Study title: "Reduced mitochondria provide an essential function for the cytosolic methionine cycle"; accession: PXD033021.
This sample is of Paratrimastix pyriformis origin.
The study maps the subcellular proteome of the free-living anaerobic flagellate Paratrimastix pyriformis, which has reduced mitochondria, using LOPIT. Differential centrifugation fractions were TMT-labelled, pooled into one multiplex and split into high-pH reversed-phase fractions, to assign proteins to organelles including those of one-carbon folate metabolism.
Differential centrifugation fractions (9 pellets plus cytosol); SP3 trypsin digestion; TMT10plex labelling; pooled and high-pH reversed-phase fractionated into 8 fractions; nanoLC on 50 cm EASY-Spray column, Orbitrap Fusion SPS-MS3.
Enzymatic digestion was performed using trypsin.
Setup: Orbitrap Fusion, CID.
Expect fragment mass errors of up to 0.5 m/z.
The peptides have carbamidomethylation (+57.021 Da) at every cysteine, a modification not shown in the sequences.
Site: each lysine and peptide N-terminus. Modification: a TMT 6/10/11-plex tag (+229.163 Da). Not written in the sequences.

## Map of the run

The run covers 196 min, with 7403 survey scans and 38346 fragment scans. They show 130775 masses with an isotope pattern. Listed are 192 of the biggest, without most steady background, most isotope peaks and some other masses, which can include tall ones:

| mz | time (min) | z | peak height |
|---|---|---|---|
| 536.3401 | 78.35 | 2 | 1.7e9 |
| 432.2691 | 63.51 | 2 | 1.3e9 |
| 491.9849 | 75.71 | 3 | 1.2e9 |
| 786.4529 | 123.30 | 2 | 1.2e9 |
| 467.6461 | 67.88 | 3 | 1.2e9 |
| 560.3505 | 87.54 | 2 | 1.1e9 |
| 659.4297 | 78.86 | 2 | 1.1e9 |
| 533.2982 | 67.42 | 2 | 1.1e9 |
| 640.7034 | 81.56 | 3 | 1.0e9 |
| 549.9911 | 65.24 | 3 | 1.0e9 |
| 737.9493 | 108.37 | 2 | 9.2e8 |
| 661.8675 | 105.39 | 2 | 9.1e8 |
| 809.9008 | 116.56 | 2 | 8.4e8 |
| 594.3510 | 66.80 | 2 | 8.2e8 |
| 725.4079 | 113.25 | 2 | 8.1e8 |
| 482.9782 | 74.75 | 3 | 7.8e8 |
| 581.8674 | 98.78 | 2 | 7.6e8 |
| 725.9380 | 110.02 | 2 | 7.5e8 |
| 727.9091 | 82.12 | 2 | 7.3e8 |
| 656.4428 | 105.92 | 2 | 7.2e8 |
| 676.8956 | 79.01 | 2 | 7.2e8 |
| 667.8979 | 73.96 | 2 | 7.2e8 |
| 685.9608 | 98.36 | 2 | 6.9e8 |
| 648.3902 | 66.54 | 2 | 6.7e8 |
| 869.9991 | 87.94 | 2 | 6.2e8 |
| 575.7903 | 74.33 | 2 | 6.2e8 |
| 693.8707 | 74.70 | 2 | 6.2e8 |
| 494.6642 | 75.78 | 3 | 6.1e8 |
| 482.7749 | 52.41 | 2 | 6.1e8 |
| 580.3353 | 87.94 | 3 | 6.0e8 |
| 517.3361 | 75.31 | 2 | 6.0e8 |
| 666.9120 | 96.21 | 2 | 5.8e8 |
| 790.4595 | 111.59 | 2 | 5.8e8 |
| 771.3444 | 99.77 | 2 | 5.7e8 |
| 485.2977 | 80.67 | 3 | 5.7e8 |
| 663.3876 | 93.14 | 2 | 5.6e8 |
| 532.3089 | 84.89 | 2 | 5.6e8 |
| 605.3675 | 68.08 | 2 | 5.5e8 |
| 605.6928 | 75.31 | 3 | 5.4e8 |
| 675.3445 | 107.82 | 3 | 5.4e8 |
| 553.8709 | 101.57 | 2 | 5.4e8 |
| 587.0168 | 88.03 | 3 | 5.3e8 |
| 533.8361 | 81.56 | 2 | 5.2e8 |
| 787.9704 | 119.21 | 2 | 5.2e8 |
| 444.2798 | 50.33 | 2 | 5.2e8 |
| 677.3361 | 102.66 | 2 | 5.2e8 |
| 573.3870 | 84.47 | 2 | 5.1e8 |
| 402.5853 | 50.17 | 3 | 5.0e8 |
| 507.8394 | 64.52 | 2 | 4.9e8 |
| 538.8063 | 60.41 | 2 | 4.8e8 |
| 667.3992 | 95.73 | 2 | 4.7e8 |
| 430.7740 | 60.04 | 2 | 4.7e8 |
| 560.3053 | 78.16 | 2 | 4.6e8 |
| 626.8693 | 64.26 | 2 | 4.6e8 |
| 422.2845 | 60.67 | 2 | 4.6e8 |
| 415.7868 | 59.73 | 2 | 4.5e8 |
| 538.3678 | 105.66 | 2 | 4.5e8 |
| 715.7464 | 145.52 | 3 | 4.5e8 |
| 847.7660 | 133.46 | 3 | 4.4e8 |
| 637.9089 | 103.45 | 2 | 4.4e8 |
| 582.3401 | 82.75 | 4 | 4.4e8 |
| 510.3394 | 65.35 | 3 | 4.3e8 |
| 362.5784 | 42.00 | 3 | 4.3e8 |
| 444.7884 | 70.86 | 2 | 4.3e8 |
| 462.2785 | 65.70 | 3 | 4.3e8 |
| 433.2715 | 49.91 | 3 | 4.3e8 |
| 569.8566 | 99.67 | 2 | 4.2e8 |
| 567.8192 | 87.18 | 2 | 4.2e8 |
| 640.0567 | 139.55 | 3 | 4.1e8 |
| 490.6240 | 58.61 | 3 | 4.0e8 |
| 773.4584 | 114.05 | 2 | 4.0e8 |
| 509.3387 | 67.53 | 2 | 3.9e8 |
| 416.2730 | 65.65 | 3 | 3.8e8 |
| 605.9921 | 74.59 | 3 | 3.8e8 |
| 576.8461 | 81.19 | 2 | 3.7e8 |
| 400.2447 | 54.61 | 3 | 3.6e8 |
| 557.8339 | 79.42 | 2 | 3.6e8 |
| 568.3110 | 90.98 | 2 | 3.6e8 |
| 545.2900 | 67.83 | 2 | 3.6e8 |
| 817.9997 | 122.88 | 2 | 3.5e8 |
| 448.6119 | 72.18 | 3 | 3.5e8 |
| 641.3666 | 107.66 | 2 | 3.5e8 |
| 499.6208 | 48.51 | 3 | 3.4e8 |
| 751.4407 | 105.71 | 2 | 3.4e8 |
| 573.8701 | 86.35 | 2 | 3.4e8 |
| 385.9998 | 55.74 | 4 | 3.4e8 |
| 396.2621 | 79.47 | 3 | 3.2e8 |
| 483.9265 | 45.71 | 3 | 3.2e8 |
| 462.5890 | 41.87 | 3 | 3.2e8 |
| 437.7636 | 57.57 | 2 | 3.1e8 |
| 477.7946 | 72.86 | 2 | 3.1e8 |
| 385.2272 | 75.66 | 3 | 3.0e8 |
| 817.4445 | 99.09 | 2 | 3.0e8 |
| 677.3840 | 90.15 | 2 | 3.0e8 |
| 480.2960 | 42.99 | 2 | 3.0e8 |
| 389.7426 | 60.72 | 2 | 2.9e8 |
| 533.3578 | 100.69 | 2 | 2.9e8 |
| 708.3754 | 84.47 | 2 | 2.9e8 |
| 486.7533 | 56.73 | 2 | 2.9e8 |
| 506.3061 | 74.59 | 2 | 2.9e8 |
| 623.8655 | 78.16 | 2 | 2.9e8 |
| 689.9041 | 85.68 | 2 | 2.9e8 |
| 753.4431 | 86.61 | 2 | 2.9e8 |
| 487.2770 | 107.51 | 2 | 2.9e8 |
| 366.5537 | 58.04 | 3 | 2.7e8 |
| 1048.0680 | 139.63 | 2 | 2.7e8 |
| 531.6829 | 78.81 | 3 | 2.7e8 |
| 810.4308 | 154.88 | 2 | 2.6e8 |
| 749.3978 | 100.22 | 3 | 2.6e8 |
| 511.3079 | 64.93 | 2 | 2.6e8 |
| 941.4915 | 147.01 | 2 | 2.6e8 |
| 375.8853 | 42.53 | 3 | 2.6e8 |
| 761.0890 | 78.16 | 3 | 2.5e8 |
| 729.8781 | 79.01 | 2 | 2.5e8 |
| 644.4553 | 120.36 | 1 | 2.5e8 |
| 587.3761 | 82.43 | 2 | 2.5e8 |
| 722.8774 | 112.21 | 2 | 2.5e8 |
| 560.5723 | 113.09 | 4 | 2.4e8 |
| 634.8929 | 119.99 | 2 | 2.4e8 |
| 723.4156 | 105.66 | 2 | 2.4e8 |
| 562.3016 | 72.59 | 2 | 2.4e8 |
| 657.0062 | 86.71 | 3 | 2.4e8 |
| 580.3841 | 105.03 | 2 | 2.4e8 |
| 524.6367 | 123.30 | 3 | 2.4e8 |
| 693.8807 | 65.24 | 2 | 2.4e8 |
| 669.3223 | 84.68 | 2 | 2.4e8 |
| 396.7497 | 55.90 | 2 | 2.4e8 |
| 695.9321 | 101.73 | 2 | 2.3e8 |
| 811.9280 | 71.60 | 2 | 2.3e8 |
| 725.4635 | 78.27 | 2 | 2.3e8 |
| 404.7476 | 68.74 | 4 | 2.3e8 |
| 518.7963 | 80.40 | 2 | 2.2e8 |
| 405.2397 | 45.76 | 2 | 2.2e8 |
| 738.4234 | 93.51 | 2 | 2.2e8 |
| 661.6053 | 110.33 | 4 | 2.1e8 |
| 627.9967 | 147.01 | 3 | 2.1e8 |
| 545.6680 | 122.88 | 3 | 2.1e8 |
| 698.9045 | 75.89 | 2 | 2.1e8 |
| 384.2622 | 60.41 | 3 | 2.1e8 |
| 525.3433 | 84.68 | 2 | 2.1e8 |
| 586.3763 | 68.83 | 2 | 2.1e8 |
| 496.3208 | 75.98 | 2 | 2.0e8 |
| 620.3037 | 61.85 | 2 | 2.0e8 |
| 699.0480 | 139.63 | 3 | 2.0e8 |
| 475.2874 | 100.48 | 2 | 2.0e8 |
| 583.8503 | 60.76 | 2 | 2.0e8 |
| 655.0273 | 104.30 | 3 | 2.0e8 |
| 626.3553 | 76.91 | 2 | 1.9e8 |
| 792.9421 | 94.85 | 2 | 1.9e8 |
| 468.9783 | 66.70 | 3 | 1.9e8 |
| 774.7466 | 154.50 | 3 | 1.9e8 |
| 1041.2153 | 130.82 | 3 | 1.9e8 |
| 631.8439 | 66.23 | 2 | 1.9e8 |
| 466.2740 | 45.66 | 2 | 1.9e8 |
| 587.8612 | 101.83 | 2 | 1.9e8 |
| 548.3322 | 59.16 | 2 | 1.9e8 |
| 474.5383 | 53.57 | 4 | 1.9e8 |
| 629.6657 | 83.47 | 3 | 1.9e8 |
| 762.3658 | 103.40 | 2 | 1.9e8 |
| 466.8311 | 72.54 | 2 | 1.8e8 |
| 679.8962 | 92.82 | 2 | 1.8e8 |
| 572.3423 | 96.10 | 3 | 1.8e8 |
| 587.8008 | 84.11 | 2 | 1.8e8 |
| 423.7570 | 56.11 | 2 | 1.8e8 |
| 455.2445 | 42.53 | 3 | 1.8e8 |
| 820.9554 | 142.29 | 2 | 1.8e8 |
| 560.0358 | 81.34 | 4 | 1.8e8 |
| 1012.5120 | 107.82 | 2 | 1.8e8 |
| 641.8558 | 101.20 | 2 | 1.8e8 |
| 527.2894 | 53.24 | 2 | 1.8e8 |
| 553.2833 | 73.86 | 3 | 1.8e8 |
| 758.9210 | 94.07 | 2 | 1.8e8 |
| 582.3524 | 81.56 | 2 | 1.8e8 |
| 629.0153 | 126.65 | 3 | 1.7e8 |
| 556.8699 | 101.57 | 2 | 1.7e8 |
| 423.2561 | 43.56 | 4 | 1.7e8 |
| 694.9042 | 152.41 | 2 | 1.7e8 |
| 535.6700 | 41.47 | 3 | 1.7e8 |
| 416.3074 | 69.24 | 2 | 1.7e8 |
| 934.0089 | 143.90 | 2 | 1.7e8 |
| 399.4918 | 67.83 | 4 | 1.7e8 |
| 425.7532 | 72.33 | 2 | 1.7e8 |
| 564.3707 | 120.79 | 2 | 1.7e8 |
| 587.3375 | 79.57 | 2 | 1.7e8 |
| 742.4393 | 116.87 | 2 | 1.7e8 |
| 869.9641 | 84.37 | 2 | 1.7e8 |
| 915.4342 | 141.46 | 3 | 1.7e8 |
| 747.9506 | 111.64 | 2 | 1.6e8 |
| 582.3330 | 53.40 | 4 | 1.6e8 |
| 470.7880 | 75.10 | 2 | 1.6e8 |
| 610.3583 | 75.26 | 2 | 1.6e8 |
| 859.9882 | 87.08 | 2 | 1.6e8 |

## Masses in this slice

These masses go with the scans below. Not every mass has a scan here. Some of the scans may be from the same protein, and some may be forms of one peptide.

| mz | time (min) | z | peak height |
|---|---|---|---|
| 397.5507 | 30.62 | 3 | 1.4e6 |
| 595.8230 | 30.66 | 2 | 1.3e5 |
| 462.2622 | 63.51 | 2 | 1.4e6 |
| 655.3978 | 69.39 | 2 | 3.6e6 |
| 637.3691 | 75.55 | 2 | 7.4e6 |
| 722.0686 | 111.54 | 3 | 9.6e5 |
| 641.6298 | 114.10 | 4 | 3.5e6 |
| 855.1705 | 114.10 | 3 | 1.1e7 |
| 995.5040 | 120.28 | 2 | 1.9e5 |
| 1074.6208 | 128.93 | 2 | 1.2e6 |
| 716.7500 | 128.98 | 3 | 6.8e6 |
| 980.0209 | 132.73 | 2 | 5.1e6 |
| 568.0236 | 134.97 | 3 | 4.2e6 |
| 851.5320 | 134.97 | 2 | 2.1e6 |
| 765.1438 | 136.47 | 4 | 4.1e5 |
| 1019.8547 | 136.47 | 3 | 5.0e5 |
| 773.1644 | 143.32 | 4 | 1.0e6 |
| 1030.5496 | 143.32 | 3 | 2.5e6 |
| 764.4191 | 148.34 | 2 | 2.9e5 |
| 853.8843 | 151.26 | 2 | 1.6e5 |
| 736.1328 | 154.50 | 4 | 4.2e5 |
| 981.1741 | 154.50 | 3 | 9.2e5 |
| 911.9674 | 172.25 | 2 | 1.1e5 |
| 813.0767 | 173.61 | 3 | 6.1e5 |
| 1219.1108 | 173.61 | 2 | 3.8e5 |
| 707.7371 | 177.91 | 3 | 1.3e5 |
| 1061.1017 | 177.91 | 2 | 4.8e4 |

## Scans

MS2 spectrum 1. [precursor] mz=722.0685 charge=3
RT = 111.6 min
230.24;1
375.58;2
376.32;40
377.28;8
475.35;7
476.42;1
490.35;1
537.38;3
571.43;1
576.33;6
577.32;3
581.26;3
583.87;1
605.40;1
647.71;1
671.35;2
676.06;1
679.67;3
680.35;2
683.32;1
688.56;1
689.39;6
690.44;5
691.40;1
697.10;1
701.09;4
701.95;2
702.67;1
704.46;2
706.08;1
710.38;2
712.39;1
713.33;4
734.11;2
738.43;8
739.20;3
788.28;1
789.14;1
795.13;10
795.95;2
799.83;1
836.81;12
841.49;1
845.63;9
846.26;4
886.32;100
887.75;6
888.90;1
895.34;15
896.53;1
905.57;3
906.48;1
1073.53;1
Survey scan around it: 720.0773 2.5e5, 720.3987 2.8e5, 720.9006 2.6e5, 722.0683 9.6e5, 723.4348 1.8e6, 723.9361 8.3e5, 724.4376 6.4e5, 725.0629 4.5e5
Assignments:
ion	m/z
y1	376.32
y1 M+1	377.28
y2	475.35
y2 M+1	476.42
y3	576.33
y4	689.39
b12++	738.43
b13++	795.13
b14-H2O++	836.81
b14++	845.63
b15-H2O++	886.32
b15++	895.34
b6	905.57
b6 M+1	906.48
Match: EFVEGNPASSEVLTVK - 0.99
Protein: Narbonolide/10-deoxymethynolide synthase PikA1 (PAPYR_8948, A0ABQ8U9J5)

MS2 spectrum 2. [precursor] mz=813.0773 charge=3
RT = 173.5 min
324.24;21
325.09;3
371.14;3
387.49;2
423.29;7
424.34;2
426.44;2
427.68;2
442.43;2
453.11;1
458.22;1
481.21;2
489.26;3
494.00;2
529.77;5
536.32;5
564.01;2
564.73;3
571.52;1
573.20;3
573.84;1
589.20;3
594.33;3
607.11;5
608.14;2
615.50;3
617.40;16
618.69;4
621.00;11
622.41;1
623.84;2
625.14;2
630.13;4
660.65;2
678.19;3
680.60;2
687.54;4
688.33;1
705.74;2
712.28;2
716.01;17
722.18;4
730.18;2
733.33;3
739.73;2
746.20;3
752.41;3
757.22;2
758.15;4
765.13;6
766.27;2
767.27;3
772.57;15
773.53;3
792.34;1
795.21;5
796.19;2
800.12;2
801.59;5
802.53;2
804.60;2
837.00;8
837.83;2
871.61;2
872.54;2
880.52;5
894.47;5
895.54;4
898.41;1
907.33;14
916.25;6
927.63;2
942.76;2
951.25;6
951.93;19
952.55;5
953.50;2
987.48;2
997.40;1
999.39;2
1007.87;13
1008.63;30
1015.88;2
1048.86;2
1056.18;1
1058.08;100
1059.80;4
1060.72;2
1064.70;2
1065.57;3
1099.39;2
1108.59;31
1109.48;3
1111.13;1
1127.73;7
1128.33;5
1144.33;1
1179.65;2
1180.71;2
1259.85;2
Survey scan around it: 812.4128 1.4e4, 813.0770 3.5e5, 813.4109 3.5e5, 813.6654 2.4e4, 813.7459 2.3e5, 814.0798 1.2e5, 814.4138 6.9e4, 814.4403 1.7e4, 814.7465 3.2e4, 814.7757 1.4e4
Assignments:
ion	m/z
y3	324.24
y4	423.29
y4 M+1	424.34
b3	489.26
y5	536.32
b4	617.40
b11-H2O++	621.00
b13++	716.01
b14++	772.57
b6	801.59
b6 M+1	802.53
b7	872.54
y9	894.47
b18++	951.93
b19++ or y10	1007.87
y12	1179.65
y12 M+1	1180.71
Match: GAMQPSADASLDGLESAALVTGF - 0.99
Protein: Narbonolide/10-deoxymethynolide synthase PikA1 (PAPYR_8948, A0ABQ8U9J5)

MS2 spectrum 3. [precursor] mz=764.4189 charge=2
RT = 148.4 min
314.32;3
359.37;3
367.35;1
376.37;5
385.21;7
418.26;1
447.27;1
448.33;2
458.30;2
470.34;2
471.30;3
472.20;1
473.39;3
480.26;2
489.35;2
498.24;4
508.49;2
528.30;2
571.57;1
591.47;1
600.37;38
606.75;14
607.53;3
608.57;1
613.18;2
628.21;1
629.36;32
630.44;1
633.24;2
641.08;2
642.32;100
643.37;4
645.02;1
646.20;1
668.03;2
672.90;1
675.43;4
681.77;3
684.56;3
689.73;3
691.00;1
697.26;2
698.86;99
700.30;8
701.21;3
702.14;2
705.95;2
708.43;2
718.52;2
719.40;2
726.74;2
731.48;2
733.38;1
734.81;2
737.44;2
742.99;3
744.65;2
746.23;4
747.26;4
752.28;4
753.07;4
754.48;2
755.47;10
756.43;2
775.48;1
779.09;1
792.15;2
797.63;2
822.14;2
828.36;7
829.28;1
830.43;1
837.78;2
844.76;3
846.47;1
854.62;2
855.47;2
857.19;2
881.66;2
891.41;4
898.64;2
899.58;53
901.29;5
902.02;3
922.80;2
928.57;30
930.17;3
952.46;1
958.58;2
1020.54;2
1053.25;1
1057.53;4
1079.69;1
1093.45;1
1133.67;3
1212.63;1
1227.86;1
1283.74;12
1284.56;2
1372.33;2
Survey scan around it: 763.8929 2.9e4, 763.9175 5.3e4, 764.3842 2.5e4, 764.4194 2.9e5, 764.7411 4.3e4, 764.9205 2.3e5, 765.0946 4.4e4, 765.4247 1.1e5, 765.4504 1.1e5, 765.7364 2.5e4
Assignments:
ion	m/z
b3	471.30
b3 M+1	472.20
b4	600.37
y6	629.36
y6 M+1	630.44
b5	697.26
y7	700.30
y7 M+1	701.21
precursor-H2O++	755.47
b6	828.36
b6 M+1	829.28
b7	899.58
y9	928.57
y10	1057.53
b11	1283.74
b11 M+1	1284.56
Match: AGLEPMAPTDALL - 0.99
Protein: Narbonolide/10-deoxymethynolide synthase PikA1 (PAPYR_8948, A0ABQ8U9J5)

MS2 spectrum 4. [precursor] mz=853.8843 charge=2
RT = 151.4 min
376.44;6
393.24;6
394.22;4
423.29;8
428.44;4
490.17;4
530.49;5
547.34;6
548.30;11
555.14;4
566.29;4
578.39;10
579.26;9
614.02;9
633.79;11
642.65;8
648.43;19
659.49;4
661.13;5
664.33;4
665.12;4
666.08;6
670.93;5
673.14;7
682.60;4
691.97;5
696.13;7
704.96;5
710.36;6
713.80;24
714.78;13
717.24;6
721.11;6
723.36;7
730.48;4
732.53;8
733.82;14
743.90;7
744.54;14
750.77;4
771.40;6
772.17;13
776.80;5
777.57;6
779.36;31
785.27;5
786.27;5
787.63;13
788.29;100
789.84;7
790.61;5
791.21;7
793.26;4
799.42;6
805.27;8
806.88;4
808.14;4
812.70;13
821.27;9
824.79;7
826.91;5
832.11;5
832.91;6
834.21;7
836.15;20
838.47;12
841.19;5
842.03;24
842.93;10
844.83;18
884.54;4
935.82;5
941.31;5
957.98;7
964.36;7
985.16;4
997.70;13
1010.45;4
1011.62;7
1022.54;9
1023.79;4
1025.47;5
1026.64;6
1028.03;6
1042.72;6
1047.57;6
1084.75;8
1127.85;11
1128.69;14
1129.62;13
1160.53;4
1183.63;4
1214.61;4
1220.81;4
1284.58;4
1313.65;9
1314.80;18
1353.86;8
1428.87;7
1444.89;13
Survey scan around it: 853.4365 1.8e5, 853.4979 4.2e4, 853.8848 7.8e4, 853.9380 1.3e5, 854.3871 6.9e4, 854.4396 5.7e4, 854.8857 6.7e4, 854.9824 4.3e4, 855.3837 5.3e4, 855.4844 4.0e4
Assignments:
ion	m/z
y3	423.29
b3	547.34
b4	710.36
precursor-H2O++	844.83
b7	1011.62
y10	1160.53
b9	1183.63
b10	1284.58
Match: FGLYDGEDGTCLM - 0.60
Protein: Narbonolide/10-deoxymethynolide synthase PikA1 (PAPYR_8948, A0ABQ8U9J5), if the peptide is right

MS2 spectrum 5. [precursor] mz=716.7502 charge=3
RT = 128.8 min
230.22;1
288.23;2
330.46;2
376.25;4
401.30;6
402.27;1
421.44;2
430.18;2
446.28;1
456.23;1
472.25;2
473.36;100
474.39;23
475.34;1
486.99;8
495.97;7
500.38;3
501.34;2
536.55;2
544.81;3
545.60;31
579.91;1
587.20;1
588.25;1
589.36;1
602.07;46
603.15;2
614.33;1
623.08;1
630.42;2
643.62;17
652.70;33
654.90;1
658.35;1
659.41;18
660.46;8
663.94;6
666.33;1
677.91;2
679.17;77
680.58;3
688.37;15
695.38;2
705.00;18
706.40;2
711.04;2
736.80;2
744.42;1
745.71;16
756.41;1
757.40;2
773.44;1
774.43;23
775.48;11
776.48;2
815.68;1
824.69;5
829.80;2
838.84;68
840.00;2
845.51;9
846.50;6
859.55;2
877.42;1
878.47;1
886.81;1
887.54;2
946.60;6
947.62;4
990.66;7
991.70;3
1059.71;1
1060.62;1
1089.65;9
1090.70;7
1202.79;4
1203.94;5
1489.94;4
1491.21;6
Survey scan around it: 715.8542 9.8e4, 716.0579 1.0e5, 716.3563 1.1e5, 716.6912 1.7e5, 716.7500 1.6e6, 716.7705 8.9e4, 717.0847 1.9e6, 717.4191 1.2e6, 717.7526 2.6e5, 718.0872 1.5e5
Assignments:
ion	m/z
y3++	330.46
y1	376.25
y2	473.36
y2 M+1	474.39
b8-H2O++	486.99
b8++	495.97
b9++	545.60
b10++	602.07
b11-H2O++	643.62
b11++	652.70
y3	659.41
y3 M+1	660.46
b12-H2O++	679.17
b12++	688.37
precursor-H2O+++	711.04
b13++	745.71
y4	774.43
y4 M+1	775.48
y13++	824.69
b14++	838.84
y5	845.51
y5 M+1	846.50
b7-H2O	859.55
y6	946.60
y6 M+1	947.62
b8	990.66
b8 M+1	991.70
b9	1089.65
b9 M+1	1090.70
b10	1202.79
b13	1489.94
Match: ATVSTSTLVITADWPK - 0.99
Protein: Narbonolide/10-deoxymethynolide synthase PikA1 (PAPYR_8948, A0ABQ8U9J5)

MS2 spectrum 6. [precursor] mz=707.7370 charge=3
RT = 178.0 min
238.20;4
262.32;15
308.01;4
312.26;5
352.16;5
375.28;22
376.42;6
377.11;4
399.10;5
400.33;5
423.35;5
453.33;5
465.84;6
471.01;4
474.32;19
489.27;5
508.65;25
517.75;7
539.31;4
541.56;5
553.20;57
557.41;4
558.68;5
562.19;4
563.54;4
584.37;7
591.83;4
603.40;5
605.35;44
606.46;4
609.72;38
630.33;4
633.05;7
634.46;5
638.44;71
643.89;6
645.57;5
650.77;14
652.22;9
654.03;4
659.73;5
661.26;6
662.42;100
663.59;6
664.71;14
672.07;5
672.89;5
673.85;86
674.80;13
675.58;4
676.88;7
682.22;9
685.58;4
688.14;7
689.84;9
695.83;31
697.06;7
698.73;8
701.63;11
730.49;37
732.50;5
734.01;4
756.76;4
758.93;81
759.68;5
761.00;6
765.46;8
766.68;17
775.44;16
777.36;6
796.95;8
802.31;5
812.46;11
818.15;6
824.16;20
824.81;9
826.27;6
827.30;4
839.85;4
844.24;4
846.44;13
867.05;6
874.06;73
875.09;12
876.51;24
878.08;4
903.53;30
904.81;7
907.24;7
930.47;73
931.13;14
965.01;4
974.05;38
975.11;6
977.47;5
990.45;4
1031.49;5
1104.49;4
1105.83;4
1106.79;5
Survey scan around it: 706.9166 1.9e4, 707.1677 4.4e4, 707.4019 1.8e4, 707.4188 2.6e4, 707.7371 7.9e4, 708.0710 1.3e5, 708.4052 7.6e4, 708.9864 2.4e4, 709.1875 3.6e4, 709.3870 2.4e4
Assignments:
ion	m/z
y2	262.32
y3	375.28
y3 M+1	376.42
y4	474.32
y10++	508.65
b9++	553.20
y5	605.35
y5 M+1	606.46
b10++	609.72
b11++	638.44
y6	662.42
y6 M+1	663.59
b12++	673.85
b13++	730.49
b14++	758.93
y7	775.44
b5	777.36
b15++	824.81
y8	846.44
b16++	874.06
b6	876.51
y9	903.53
b17++	930.47
b18++	974.05
b7	977.47
Match: EGTFLVTGALGALGMVISR - 0.99
Protein: Narbonolide/10-deoxymethynolide synthase PikA1 (PAPYR_8948, A0ABQ8U9J5)

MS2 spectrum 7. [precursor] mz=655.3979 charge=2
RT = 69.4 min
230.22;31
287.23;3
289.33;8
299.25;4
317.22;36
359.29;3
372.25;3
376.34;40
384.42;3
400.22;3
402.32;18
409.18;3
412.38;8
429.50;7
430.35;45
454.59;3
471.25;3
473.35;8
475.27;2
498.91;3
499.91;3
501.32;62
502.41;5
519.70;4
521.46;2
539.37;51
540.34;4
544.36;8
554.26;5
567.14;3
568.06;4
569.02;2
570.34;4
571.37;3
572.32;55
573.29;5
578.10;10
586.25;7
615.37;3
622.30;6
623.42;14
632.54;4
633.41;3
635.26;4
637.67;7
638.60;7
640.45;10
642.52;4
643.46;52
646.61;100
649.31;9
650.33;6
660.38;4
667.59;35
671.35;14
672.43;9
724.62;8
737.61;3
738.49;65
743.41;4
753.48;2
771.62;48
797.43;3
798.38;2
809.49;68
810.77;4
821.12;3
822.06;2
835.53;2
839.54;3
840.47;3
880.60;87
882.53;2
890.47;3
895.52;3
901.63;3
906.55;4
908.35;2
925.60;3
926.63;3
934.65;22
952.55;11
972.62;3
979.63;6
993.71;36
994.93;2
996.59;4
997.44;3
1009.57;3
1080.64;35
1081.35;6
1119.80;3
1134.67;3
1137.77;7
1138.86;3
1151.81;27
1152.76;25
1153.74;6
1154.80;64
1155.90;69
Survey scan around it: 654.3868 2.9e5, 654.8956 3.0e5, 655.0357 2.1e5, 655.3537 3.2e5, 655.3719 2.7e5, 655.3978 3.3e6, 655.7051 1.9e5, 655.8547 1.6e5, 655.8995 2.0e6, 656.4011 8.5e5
Assignments:
ion	m/z
a1	289.33
b1	317.22
y1-NH3	359.29
y1	376.34
a2	402.32
b2-H2O	412.38
b2	430.35
a3	473.35
b3	501.32
b3 M+1	502.41
y2	539.37
y2 M+1	540.34
a4	544.36
b4	572.32
b4 M+1	573.29
b5	643.46
precursor-H2O++	646.61
y3	667.59
y4	738.49
b6-H2O	753.48
b6	771.62
y5	809.49
y6	880.60
a7	906.55
b7	934.65
y7	993.71
Match: SIAAAQYK - 0.99
Protein: Narbonolide/10-deoxymethynolide synthase PikA1 (PAPYR_8948, A0ABQ8U9J5)

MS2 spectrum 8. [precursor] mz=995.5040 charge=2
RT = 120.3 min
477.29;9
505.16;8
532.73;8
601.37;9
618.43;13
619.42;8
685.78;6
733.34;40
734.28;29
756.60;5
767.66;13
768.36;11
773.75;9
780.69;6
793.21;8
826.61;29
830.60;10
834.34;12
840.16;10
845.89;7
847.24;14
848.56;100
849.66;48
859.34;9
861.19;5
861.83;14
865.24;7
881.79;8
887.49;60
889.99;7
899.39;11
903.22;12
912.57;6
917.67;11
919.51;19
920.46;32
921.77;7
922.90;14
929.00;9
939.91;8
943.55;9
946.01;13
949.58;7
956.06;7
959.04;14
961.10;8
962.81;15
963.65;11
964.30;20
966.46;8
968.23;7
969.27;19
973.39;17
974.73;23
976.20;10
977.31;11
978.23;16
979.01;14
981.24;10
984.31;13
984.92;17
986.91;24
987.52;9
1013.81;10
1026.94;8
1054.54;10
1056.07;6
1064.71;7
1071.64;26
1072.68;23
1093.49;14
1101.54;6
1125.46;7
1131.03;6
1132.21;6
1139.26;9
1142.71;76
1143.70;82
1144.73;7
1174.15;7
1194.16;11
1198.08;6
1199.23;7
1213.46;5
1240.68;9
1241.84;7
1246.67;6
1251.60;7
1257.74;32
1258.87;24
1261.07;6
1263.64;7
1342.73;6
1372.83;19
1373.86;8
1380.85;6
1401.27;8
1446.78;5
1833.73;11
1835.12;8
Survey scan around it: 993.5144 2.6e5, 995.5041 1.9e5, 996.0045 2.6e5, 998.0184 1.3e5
Assignments:
ion	m/z
a3	477.29
b3	505.16
b4	618.43
b5	733.34
y6-H2O	756.60
b6-H2O	830.60
b6	848.56
b6 M+1	849.66
b7	919.51
y8	974.73
precursor-H2O++	986.91
y9-NH3	1054.54
y9	1071.64
y10	1142.71
y11-NH3	1240.68
y11-NH3 M+1	1241.84
y11	1257.74
y11 M+1	1258.87
y12	1372.83
y12 M+1	1373.86
Match: AGFLDDAPLSNQNWGR - 0.99
Protein: Narbonolide/10-deoxymethynolide synthase PikA1 (PAPYR_8948, A0ABQ8U9J5)

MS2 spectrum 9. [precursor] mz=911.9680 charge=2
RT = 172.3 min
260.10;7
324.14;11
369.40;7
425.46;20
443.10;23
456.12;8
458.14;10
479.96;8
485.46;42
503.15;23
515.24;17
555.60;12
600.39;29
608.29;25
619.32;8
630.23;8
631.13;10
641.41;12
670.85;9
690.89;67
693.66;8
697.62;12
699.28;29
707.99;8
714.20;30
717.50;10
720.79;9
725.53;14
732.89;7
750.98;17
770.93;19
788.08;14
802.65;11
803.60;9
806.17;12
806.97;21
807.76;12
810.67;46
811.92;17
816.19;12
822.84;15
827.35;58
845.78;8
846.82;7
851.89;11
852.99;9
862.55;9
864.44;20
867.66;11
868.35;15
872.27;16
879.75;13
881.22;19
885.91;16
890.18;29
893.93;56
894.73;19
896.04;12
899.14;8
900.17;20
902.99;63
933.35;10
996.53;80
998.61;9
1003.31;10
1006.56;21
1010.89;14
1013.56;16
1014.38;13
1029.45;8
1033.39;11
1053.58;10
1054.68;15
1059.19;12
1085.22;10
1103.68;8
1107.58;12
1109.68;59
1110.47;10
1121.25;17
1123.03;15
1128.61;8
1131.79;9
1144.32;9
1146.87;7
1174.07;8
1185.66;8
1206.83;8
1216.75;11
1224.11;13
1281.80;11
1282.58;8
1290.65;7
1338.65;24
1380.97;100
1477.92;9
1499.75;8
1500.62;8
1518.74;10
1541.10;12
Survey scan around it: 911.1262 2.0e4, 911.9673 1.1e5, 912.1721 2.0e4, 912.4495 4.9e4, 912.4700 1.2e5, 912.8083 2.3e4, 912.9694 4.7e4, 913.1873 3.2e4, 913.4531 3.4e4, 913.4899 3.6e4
Assignments:
ion	m/z
y3	443.10
b3	485.46
b4	600.39
b5	697.62
y6	714.20
b6	810.67
y7	827.35
precursor-H2O++	902.99
b7	996.53
y8	1013.56
b8	1109.68
b10	1281.80
y11	1338.65
b11	1380.97
Match: AALDPLWLGDVCYT - 0.99
Protein: Narbonolide/10-deoxymethynolide synthase PikA1 (PAPYR_8948, A0ABQ8U9J5)

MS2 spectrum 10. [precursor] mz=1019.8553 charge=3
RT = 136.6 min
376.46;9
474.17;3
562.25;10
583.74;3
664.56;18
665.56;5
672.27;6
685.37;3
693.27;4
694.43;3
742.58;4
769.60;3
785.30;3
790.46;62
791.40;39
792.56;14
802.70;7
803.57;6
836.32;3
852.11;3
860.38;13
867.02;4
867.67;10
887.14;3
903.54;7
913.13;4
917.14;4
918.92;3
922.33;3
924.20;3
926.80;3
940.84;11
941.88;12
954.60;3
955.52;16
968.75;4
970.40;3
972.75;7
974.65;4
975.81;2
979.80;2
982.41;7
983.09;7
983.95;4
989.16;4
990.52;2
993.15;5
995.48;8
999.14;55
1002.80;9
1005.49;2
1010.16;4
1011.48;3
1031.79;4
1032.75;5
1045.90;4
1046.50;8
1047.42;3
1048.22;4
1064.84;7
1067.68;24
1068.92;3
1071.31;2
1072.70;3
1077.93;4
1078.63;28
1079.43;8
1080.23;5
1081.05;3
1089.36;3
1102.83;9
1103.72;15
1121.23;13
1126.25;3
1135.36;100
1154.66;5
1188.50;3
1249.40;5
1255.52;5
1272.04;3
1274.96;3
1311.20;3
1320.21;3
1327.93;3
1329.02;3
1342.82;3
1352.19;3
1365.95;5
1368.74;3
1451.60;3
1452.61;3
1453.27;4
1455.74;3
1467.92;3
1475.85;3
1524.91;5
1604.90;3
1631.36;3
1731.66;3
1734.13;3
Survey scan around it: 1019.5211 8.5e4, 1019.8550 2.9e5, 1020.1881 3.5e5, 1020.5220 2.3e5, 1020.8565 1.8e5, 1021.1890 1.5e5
Assignments:
ion	m/z
y1	376.46
y2	562.25
b10++	664.56
b4	685.37
y3	693.27
y4	790.46
y4 M+1	791.40
b13++	867.02
y5	903.54
b14++	940.84
Match: VTVRPTEAEDFEEFM(ox)QLPMWK - 0.99
Protein: Narbonolide/10-deoxymethynolide synthase PikA1 (PAPYR_8948, A0ABQ8U9J5)

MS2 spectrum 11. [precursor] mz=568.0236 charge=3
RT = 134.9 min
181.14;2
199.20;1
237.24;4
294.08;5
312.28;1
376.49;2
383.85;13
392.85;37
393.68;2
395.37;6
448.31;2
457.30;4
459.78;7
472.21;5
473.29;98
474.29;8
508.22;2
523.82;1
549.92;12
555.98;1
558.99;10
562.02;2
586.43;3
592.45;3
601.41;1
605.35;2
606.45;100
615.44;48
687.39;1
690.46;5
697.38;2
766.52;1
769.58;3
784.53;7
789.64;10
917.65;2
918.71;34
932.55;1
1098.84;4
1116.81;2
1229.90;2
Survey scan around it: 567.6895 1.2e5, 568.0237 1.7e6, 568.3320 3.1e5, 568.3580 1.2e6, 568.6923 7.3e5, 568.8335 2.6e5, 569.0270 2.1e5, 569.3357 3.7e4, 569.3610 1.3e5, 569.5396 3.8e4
Assignments:
ion	m/z
y2++	237.24
y3++	294.08
y1	376.49
y5-H2O++	383.85
y5++	392.85
b5++	395.37
y6++	457.30
b6++	459.78
y2	473.29
y2 M+1	474.29
b8-H2O++	549.92
b8++	558.99
y3	586.43
b9-H2O++	606.45
b9++	615.44
b4	690.46
y5	784.53
b5	789.64
b6	918.71
b8-H2O	1098.84
b8	1116.81
b9	1229.90
Match: VFTLVEPTLPK - 0.99
Protein: Narbonolide/10-deoxymethynolide synthase PikA1 (PAPYR_8948, A0ABQ8U9J5)

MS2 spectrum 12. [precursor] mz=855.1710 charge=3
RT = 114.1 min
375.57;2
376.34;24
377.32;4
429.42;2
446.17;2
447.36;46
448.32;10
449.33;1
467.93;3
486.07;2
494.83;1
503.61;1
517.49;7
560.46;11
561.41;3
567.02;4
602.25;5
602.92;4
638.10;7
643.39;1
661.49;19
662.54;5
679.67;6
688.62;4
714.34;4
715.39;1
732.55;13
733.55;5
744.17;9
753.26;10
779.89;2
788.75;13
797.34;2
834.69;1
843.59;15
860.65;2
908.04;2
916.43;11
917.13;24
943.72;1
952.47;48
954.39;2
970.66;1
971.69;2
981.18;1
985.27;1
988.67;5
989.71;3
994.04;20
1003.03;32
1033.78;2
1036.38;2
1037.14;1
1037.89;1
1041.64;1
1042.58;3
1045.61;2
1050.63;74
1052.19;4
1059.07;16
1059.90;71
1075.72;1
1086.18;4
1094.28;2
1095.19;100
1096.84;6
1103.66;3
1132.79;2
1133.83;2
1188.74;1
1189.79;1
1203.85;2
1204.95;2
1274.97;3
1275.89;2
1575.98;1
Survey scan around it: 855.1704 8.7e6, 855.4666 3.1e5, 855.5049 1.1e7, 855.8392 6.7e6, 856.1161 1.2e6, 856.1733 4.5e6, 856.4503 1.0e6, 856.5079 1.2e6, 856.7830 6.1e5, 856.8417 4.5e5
Assignments:
ion	m/z
y1	376.34
y1 M+1	377.32
y2	447.36
y2 M+1	448.32
b6++	467.93
b7++	517.49
y3	560.46
y3 M+1	561.41
b8++	567.02
b10++	638.10
y4	661.49
y4 M+1	662.54
b11-H2O++	679.67
y5	732.55
y5 M+1	733.55
b12-H2O++	744.17
b12++	753.26
b13++	788.75
y6-NH3 or b14-H2O++	843.59
y6	860.65
b15++	916.43
b16++	952.47
y7	988.67
y7 M+1	989.71
b17-H2O++ or b17-NH3++	994.04
b17++	1003.03
b7	1033.78
b18++	1059.07
b8	1132.79
b8 M+1	1133.83
b10	1274.97
b10 M+1	1275.89
b13	1575.98
Match: HLLLNNVVAATEAQQATLAK - 0.99
Protein: Narbonolide/10-deoxymethynolide synthase PikA1 (PAPYR_8948, A0ABQ8U9J5)

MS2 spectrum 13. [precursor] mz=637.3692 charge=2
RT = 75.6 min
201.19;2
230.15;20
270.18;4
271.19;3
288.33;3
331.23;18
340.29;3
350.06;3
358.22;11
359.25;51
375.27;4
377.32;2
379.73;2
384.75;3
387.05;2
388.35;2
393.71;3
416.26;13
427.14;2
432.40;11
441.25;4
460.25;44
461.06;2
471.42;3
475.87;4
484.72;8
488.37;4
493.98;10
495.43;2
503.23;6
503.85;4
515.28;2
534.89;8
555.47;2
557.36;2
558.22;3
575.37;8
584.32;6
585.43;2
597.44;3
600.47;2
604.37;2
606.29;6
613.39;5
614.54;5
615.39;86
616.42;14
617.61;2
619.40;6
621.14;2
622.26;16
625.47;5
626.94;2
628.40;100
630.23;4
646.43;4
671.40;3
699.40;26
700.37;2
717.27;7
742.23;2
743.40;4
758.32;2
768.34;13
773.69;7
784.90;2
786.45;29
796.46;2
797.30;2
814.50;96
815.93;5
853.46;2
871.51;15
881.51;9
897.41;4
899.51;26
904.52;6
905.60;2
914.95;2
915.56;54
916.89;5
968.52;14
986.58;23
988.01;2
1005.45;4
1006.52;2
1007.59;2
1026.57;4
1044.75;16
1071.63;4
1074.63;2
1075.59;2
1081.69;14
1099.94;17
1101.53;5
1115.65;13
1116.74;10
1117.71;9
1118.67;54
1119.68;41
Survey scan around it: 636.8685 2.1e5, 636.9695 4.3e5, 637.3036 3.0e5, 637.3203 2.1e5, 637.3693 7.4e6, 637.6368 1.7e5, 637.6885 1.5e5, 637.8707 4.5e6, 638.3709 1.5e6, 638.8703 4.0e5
Assignments:
ion	m/z
y2-H2O	270.18
a1	331.23
y3-NH3	358.22
b1	359.25
y3	375.27
a2	432.40
b2	460.25
b2 M+1	461.06
y4-NH3	471.42
y4	488.37
y5	575.37
a4	600.47
y6	646.43
a5	671.40
b5	699.40
b6-H2O	768.34
b6	786.45
y8-H2O	796.46
y8	814.50
a7	871.51
b7-H2O	881.51
b7	899.51
y9	915.56
b8-H2O	968.52
b8	986.58
a9	1071.63
b9-H2O	1081.69
Match: ETPAASISLR - 0.99
Protein: Narbonolide/10-deoxymethynolide synthase PikA1 (PAPYR_8948, A0ABQ8U9J5)

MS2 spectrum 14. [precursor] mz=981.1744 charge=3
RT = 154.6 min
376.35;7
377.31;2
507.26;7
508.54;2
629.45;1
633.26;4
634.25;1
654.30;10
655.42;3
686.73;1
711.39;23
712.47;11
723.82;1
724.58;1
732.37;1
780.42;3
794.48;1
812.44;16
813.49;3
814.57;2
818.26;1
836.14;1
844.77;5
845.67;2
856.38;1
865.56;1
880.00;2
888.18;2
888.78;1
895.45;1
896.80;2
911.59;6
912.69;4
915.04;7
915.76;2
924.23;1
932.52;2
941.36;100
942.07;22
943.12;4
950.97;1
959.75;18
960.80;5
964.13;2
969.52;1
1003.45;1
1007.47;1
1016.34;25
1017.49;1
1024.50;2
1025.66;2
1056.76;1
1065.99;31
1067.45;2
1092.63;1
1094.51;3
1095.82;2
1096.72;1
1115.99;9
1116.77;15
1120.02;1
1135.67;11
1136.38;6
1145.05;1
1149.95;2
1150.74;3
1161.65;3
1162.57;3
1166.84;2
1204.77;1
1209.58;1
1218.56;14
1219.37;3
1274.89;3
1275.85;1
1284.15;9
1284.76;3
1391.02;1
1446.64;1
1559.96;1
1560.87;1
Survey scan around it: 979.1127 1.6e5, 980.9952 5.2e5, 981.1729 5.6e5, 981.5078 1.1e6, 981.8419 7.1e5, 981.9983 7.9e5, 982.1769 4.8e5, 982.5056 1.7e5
Assignments:
ion	m/z
y1	376.35
y1 M+1	377.31
y2	507.26
b4	633.26
b4 M+1	634.25
y3	654.30
y3 M+1	655.42
y4	711.39
y4 M+1	712.47
b14++	780.42
y5	812.44
y5 M+1	813.49
b15++	844.77
y6	911.59
y6 M+1	912.69
b17-H2O++	915.04
b18++	959.75
b19++	1016.34
b20++	1065.99
y8	1095.82
y8 M+1	1096.72
b21++	1115.99
b22-H2O++	1135.67
b10	1161.65
b23++	1218.56
Match: GAM(ox)QPSADASLDGLESAALVTGFMK - 0.99
Protein: Narbonolide/10-deoxymethynolide synthase PikA1 (PAPYR_8948, A0ABQ8U9J5)

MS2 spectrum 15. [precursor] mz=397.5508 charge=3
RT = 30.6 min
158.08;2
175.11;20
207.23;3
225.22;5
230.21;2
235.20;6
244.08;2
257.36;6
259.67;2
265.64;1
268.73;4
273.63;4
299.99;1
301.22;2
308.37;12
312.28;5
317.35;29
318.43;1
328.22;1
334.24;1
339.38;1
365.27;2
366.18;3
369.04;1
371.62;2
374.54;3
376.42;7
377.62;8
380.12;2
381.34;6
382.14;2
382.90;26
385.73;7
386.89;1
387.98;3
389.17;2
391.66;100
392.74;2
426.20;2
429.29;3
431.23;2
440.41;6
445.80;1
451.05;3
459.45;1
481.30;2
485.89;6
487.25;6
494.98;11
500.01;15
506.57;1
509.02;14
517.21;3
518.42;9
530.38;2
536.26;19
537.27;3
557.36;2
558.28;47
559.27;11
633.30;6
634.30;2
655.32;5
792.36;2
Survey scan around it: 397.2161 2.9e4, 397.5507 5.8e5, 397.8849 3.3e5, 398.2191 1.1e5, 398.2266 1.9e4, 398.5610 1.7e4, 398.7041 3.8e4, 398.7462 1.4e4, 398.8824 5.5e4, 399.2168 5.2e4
Assignments:
ion	m/z
y1	175.11
y4++	268.73
y5-H2O++	308.37
y2	312.28
y5++	317.35
precursor-H2O+++	391.66
b6++	440.41
b2	487.25
b7-H2O++	500.01
b7++	509.02
y4	536.26
y4 M+1	537.27
b3	558.28
b3 M+1	559.27
y5	633.30
y5 M+1	634.30
b4	655.32
Match: AWAPHSHR - 0.99
Protein: Narbonolide/10-deoxymethynolide synthase PikA1 (PAPYR_8948, A0ABQ8U9J5)

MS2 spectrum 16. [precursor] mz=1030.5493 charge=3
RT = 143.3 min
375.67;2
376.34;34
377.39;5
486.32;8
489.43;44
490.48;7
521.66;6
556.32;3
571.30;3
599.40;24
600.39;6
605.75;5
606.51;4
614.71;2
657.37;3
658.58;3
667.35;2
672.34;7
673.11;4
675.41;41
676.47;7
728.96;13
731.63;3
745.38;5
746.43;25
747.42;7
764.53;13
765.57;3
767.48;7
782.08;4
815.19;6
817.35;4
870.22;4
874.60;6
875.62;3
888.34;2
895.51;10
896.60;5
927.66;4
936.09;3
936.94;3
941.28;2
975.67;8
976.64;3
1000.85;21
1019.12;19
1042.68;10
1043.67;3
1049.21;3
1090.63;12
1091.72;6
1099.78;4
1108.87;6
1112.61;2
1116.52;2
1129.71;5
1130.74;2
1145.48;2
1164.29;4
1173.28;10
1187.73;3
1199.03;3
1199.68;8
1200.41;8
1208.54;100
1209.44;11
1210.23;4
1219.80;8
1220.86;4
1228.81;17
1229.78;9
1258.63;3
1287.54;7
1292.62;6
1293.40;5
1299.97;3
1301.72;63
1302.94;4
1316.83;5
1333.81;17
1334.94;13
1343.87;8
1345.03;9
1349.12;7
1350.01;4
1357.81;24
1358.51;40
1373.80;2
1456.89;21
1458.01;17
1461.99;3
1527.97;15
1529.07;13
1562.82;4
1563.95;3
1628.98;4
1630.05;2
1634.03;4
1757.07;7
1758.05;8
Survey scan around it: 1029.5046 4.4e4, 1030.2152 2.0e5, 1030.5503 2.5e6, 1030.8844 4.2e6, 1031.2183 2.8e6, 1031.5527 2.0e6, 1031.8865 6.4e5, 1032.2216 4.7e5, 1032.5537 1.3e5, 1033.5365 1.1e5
Assignments:
ion	m/z
y1	376.34
y1 M+1	377.39
b3	486.32
y2	489.43
y2 M+1	490.48
b4	599.40
b4 M+1	600.39
y3	675.41
y3 M+1	676.47
b12++	728.96
y4	746.43
y4 M+1	747.42
b13++	764.53
b6	767.48
y5	874.60
y5 M+1	875.62
b7	895.51
b7 M+1	896.60
b16++	936.09
y6	975.67
y6 M+1	976.64
b17++	1000.85
b8	1042.68
b8 M+1	1043.67
y7	1090.63
y7 M+1	1091.72
b9-NH3	1112.61
b9	1129.71
b9 M+1	1130.74
b21++	1208.54
y8	1219.80
y8 M+1	1220.86
b10	1228.81
b10 M+1	1229.78
y9	1333.81
y9 M+1	1334.94
b11	1343.87
b23++ or y22-H2O++	1357.81
b12	1456.89
b12 M+1	1458.01
b13	1527.97
b13 M+1	1529.07
y11	1562.82
y11 M+1	1563.95
b14	1628.98
b14 M+1	1630.05
y12	1634.03
b15	1757.07
b15 M+1	1758.05
Match: AGQLPAQFSVDIATQNEDTQAWLK - 0.99
Protein: Narbonolide/10-deoxymethynolide synthase PikA1 (PAPYR_8948, A0ABQ8U9J5)

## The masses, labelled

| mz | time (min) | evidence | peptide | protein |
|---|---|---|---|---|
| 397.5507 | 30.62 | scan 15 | AWAPHSHR | Narbonolide/10-deoxymethynolide synthase PikA1 (A0ABQ8U9J5) |
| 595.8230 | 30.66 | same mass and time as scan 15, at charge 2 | AWAPHSHR | Narbonolide/10-deoxymethynolide synthase PikA1 (A0ABQ8U9J5) |
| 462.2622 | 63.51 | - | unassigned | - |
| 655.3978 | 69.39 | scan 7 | SIAAAQYK | Narbonolide/10-deoxymethynolide synthase PikA1 (A0ABQ8U9J5) |
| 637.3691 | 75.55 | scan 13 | ETPAASISLR | Narbonolide/10-deoxymethynolide synthase PikA1 (A0ABQ8U9J5) |
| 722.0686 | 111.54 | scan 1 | EFVEGNPASSEVLTVK | Narbonolide/10-deoxymethynolide synthase PikA1 (A0ABQ8U9J5) |
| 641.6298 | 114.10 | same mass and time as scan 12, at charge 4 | HLLLNNVVAATEAQQATLAK | Narbonolide/10-deoxymethynolide synthase PikA1 (A0ABQ8U9J5) |
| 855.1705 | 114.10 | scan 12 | HLLLNNVVAATEAQQATLAK | Narbonolide/10-deoxymethynolide synthase PikA1 (A0ABQ8U9J5) |
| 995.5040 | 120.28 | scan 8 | AGFLDDAPLSNQNWGR | Narbonolide/10-deoxymethynolide synthase PikA1 (A0ABQ8U9J5) |
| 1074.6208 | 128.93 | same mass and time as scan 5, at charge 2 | ATVSTSTLVITADWPK | Narbonolide/10-deoxymethynolide synthase PikA1 (A0ABQ8U9J5) |
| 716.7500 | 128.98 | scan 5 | ATVSTSTLVITADWPK | Narbonolide/10-deoxymethynolide synthase PikA1 (A0ABQ8U9J5) |
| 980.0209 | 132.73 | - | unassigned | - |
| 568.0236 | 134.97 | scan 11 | VFTLVEPTLPK | Narbonolide/10-deoxymethynolide synthase PikA1 (A0ABQ8U9J5) |
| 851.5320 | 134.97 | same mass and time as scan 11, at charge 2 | VFTLVEPTLPK | Narbonolide/10-deoxymethynolide synthase PikA1 (A0ABQ8U9J5) |
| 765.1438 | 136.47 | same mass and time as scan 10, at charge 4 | VTVRPTEAEDFEEFM(ox)QLPMWK | Narbonolide/10-deoxymethynolide synthase PikA1 (A0ABQ8U9J5) |
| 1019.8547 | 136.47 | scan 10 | VTVRPTEAEDFEEFM(ox)QLPMWK | Narbonolide/10-deoxymethynolide synthase PikA1 (A0ABQ8U9J5) |
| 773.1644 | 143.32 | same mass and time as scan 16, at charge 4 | AGQLPAQFSVDIATQNEDTQAWLK | Narbonolide/10-deoxymethynolide synthase PikA1 (A0ABQ8U9J5) |
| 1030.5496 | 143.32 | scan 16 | AGQLPAQFSVDIATQNEDTQAWLK | Narbonolide/10-deoxymethynolide synthase PikA1 (A0ABQ8U9J5) |
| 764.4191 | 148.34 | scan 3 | AGLEPMAPTDALL | Narbonolide/10-deoxymethynolide synthase PikA1 (A0ABQ8U9J5) |
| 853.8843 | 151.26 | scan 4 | FGLYDGEDGTCLM (uncertain) | Narbonolide/10-deoxymethynolide synthase PikA1 (A0ABQ8U9J5), if the peptide is right |
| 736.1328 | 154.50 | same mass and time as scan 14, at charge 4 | GAM(ox)QPSADASLDGLESAALVTGFMK | Narbonolide/10-deoxymethynolide synthase PikA1 (A0ABQ8U9J5) |
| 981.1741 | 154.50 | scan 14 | GAM(ox)QPSADASLDGLESAALVTGFMK | Narbonolide/10-deoxymethynolide synthase PikA1 (A0ABQ8U9J5) |
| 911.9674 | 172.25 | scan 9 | AALDPLWLGDVCYT | Narbonolide/10-deoxymethynolide synthase PikA1 (A0ABQ8U9J5) |
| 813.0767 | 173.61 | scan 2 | GAMQPSADASLDGLESAALVTGF | Narbonolide/10-deoxymethynolide synthase PikA1 (A0ABQ8U9J5) |
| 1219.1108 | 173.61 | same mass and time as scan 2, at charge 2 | GAMQPSADASLDGLESAALVTGF | Narbonolide/10-deoxymethynolide synthase PikA1 (A0ABQ8U9J5) |
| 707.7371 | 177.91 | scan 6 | EGTFLVTGALGALGMVISR | Narbonolide/10-deoxymethynolide synthase PikA1 (A0ABQ8U9J5) |
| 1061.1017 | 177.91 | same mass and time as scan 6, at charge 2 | EGTFLVTGALGALGMVISR | Narbonolide/10-deoxymethynolide synthase PikA1 (A0ABQ8U9J5) |

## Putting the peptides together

- Scans 1, 2, 3, 5, 6, 7, 8, 9, 10, 11, 12, 13, 14, 15 and 16: 15 peptides of Narbonolide/10-deoxymethynolide synthase PikA1 (PAPYR_8948, A0ABQ8U9J5). These scans cover residues 12837-12852, 12968-12988, 13044-13068, 13144-13162, 13171-13190, 13237-13252, 13345-13357, 13367-13382, 13558-13578, 14128-14141, 14669-14692, 14769-14776 and 14880-14887 of its 17079 residues. Scan 4 may belong here too.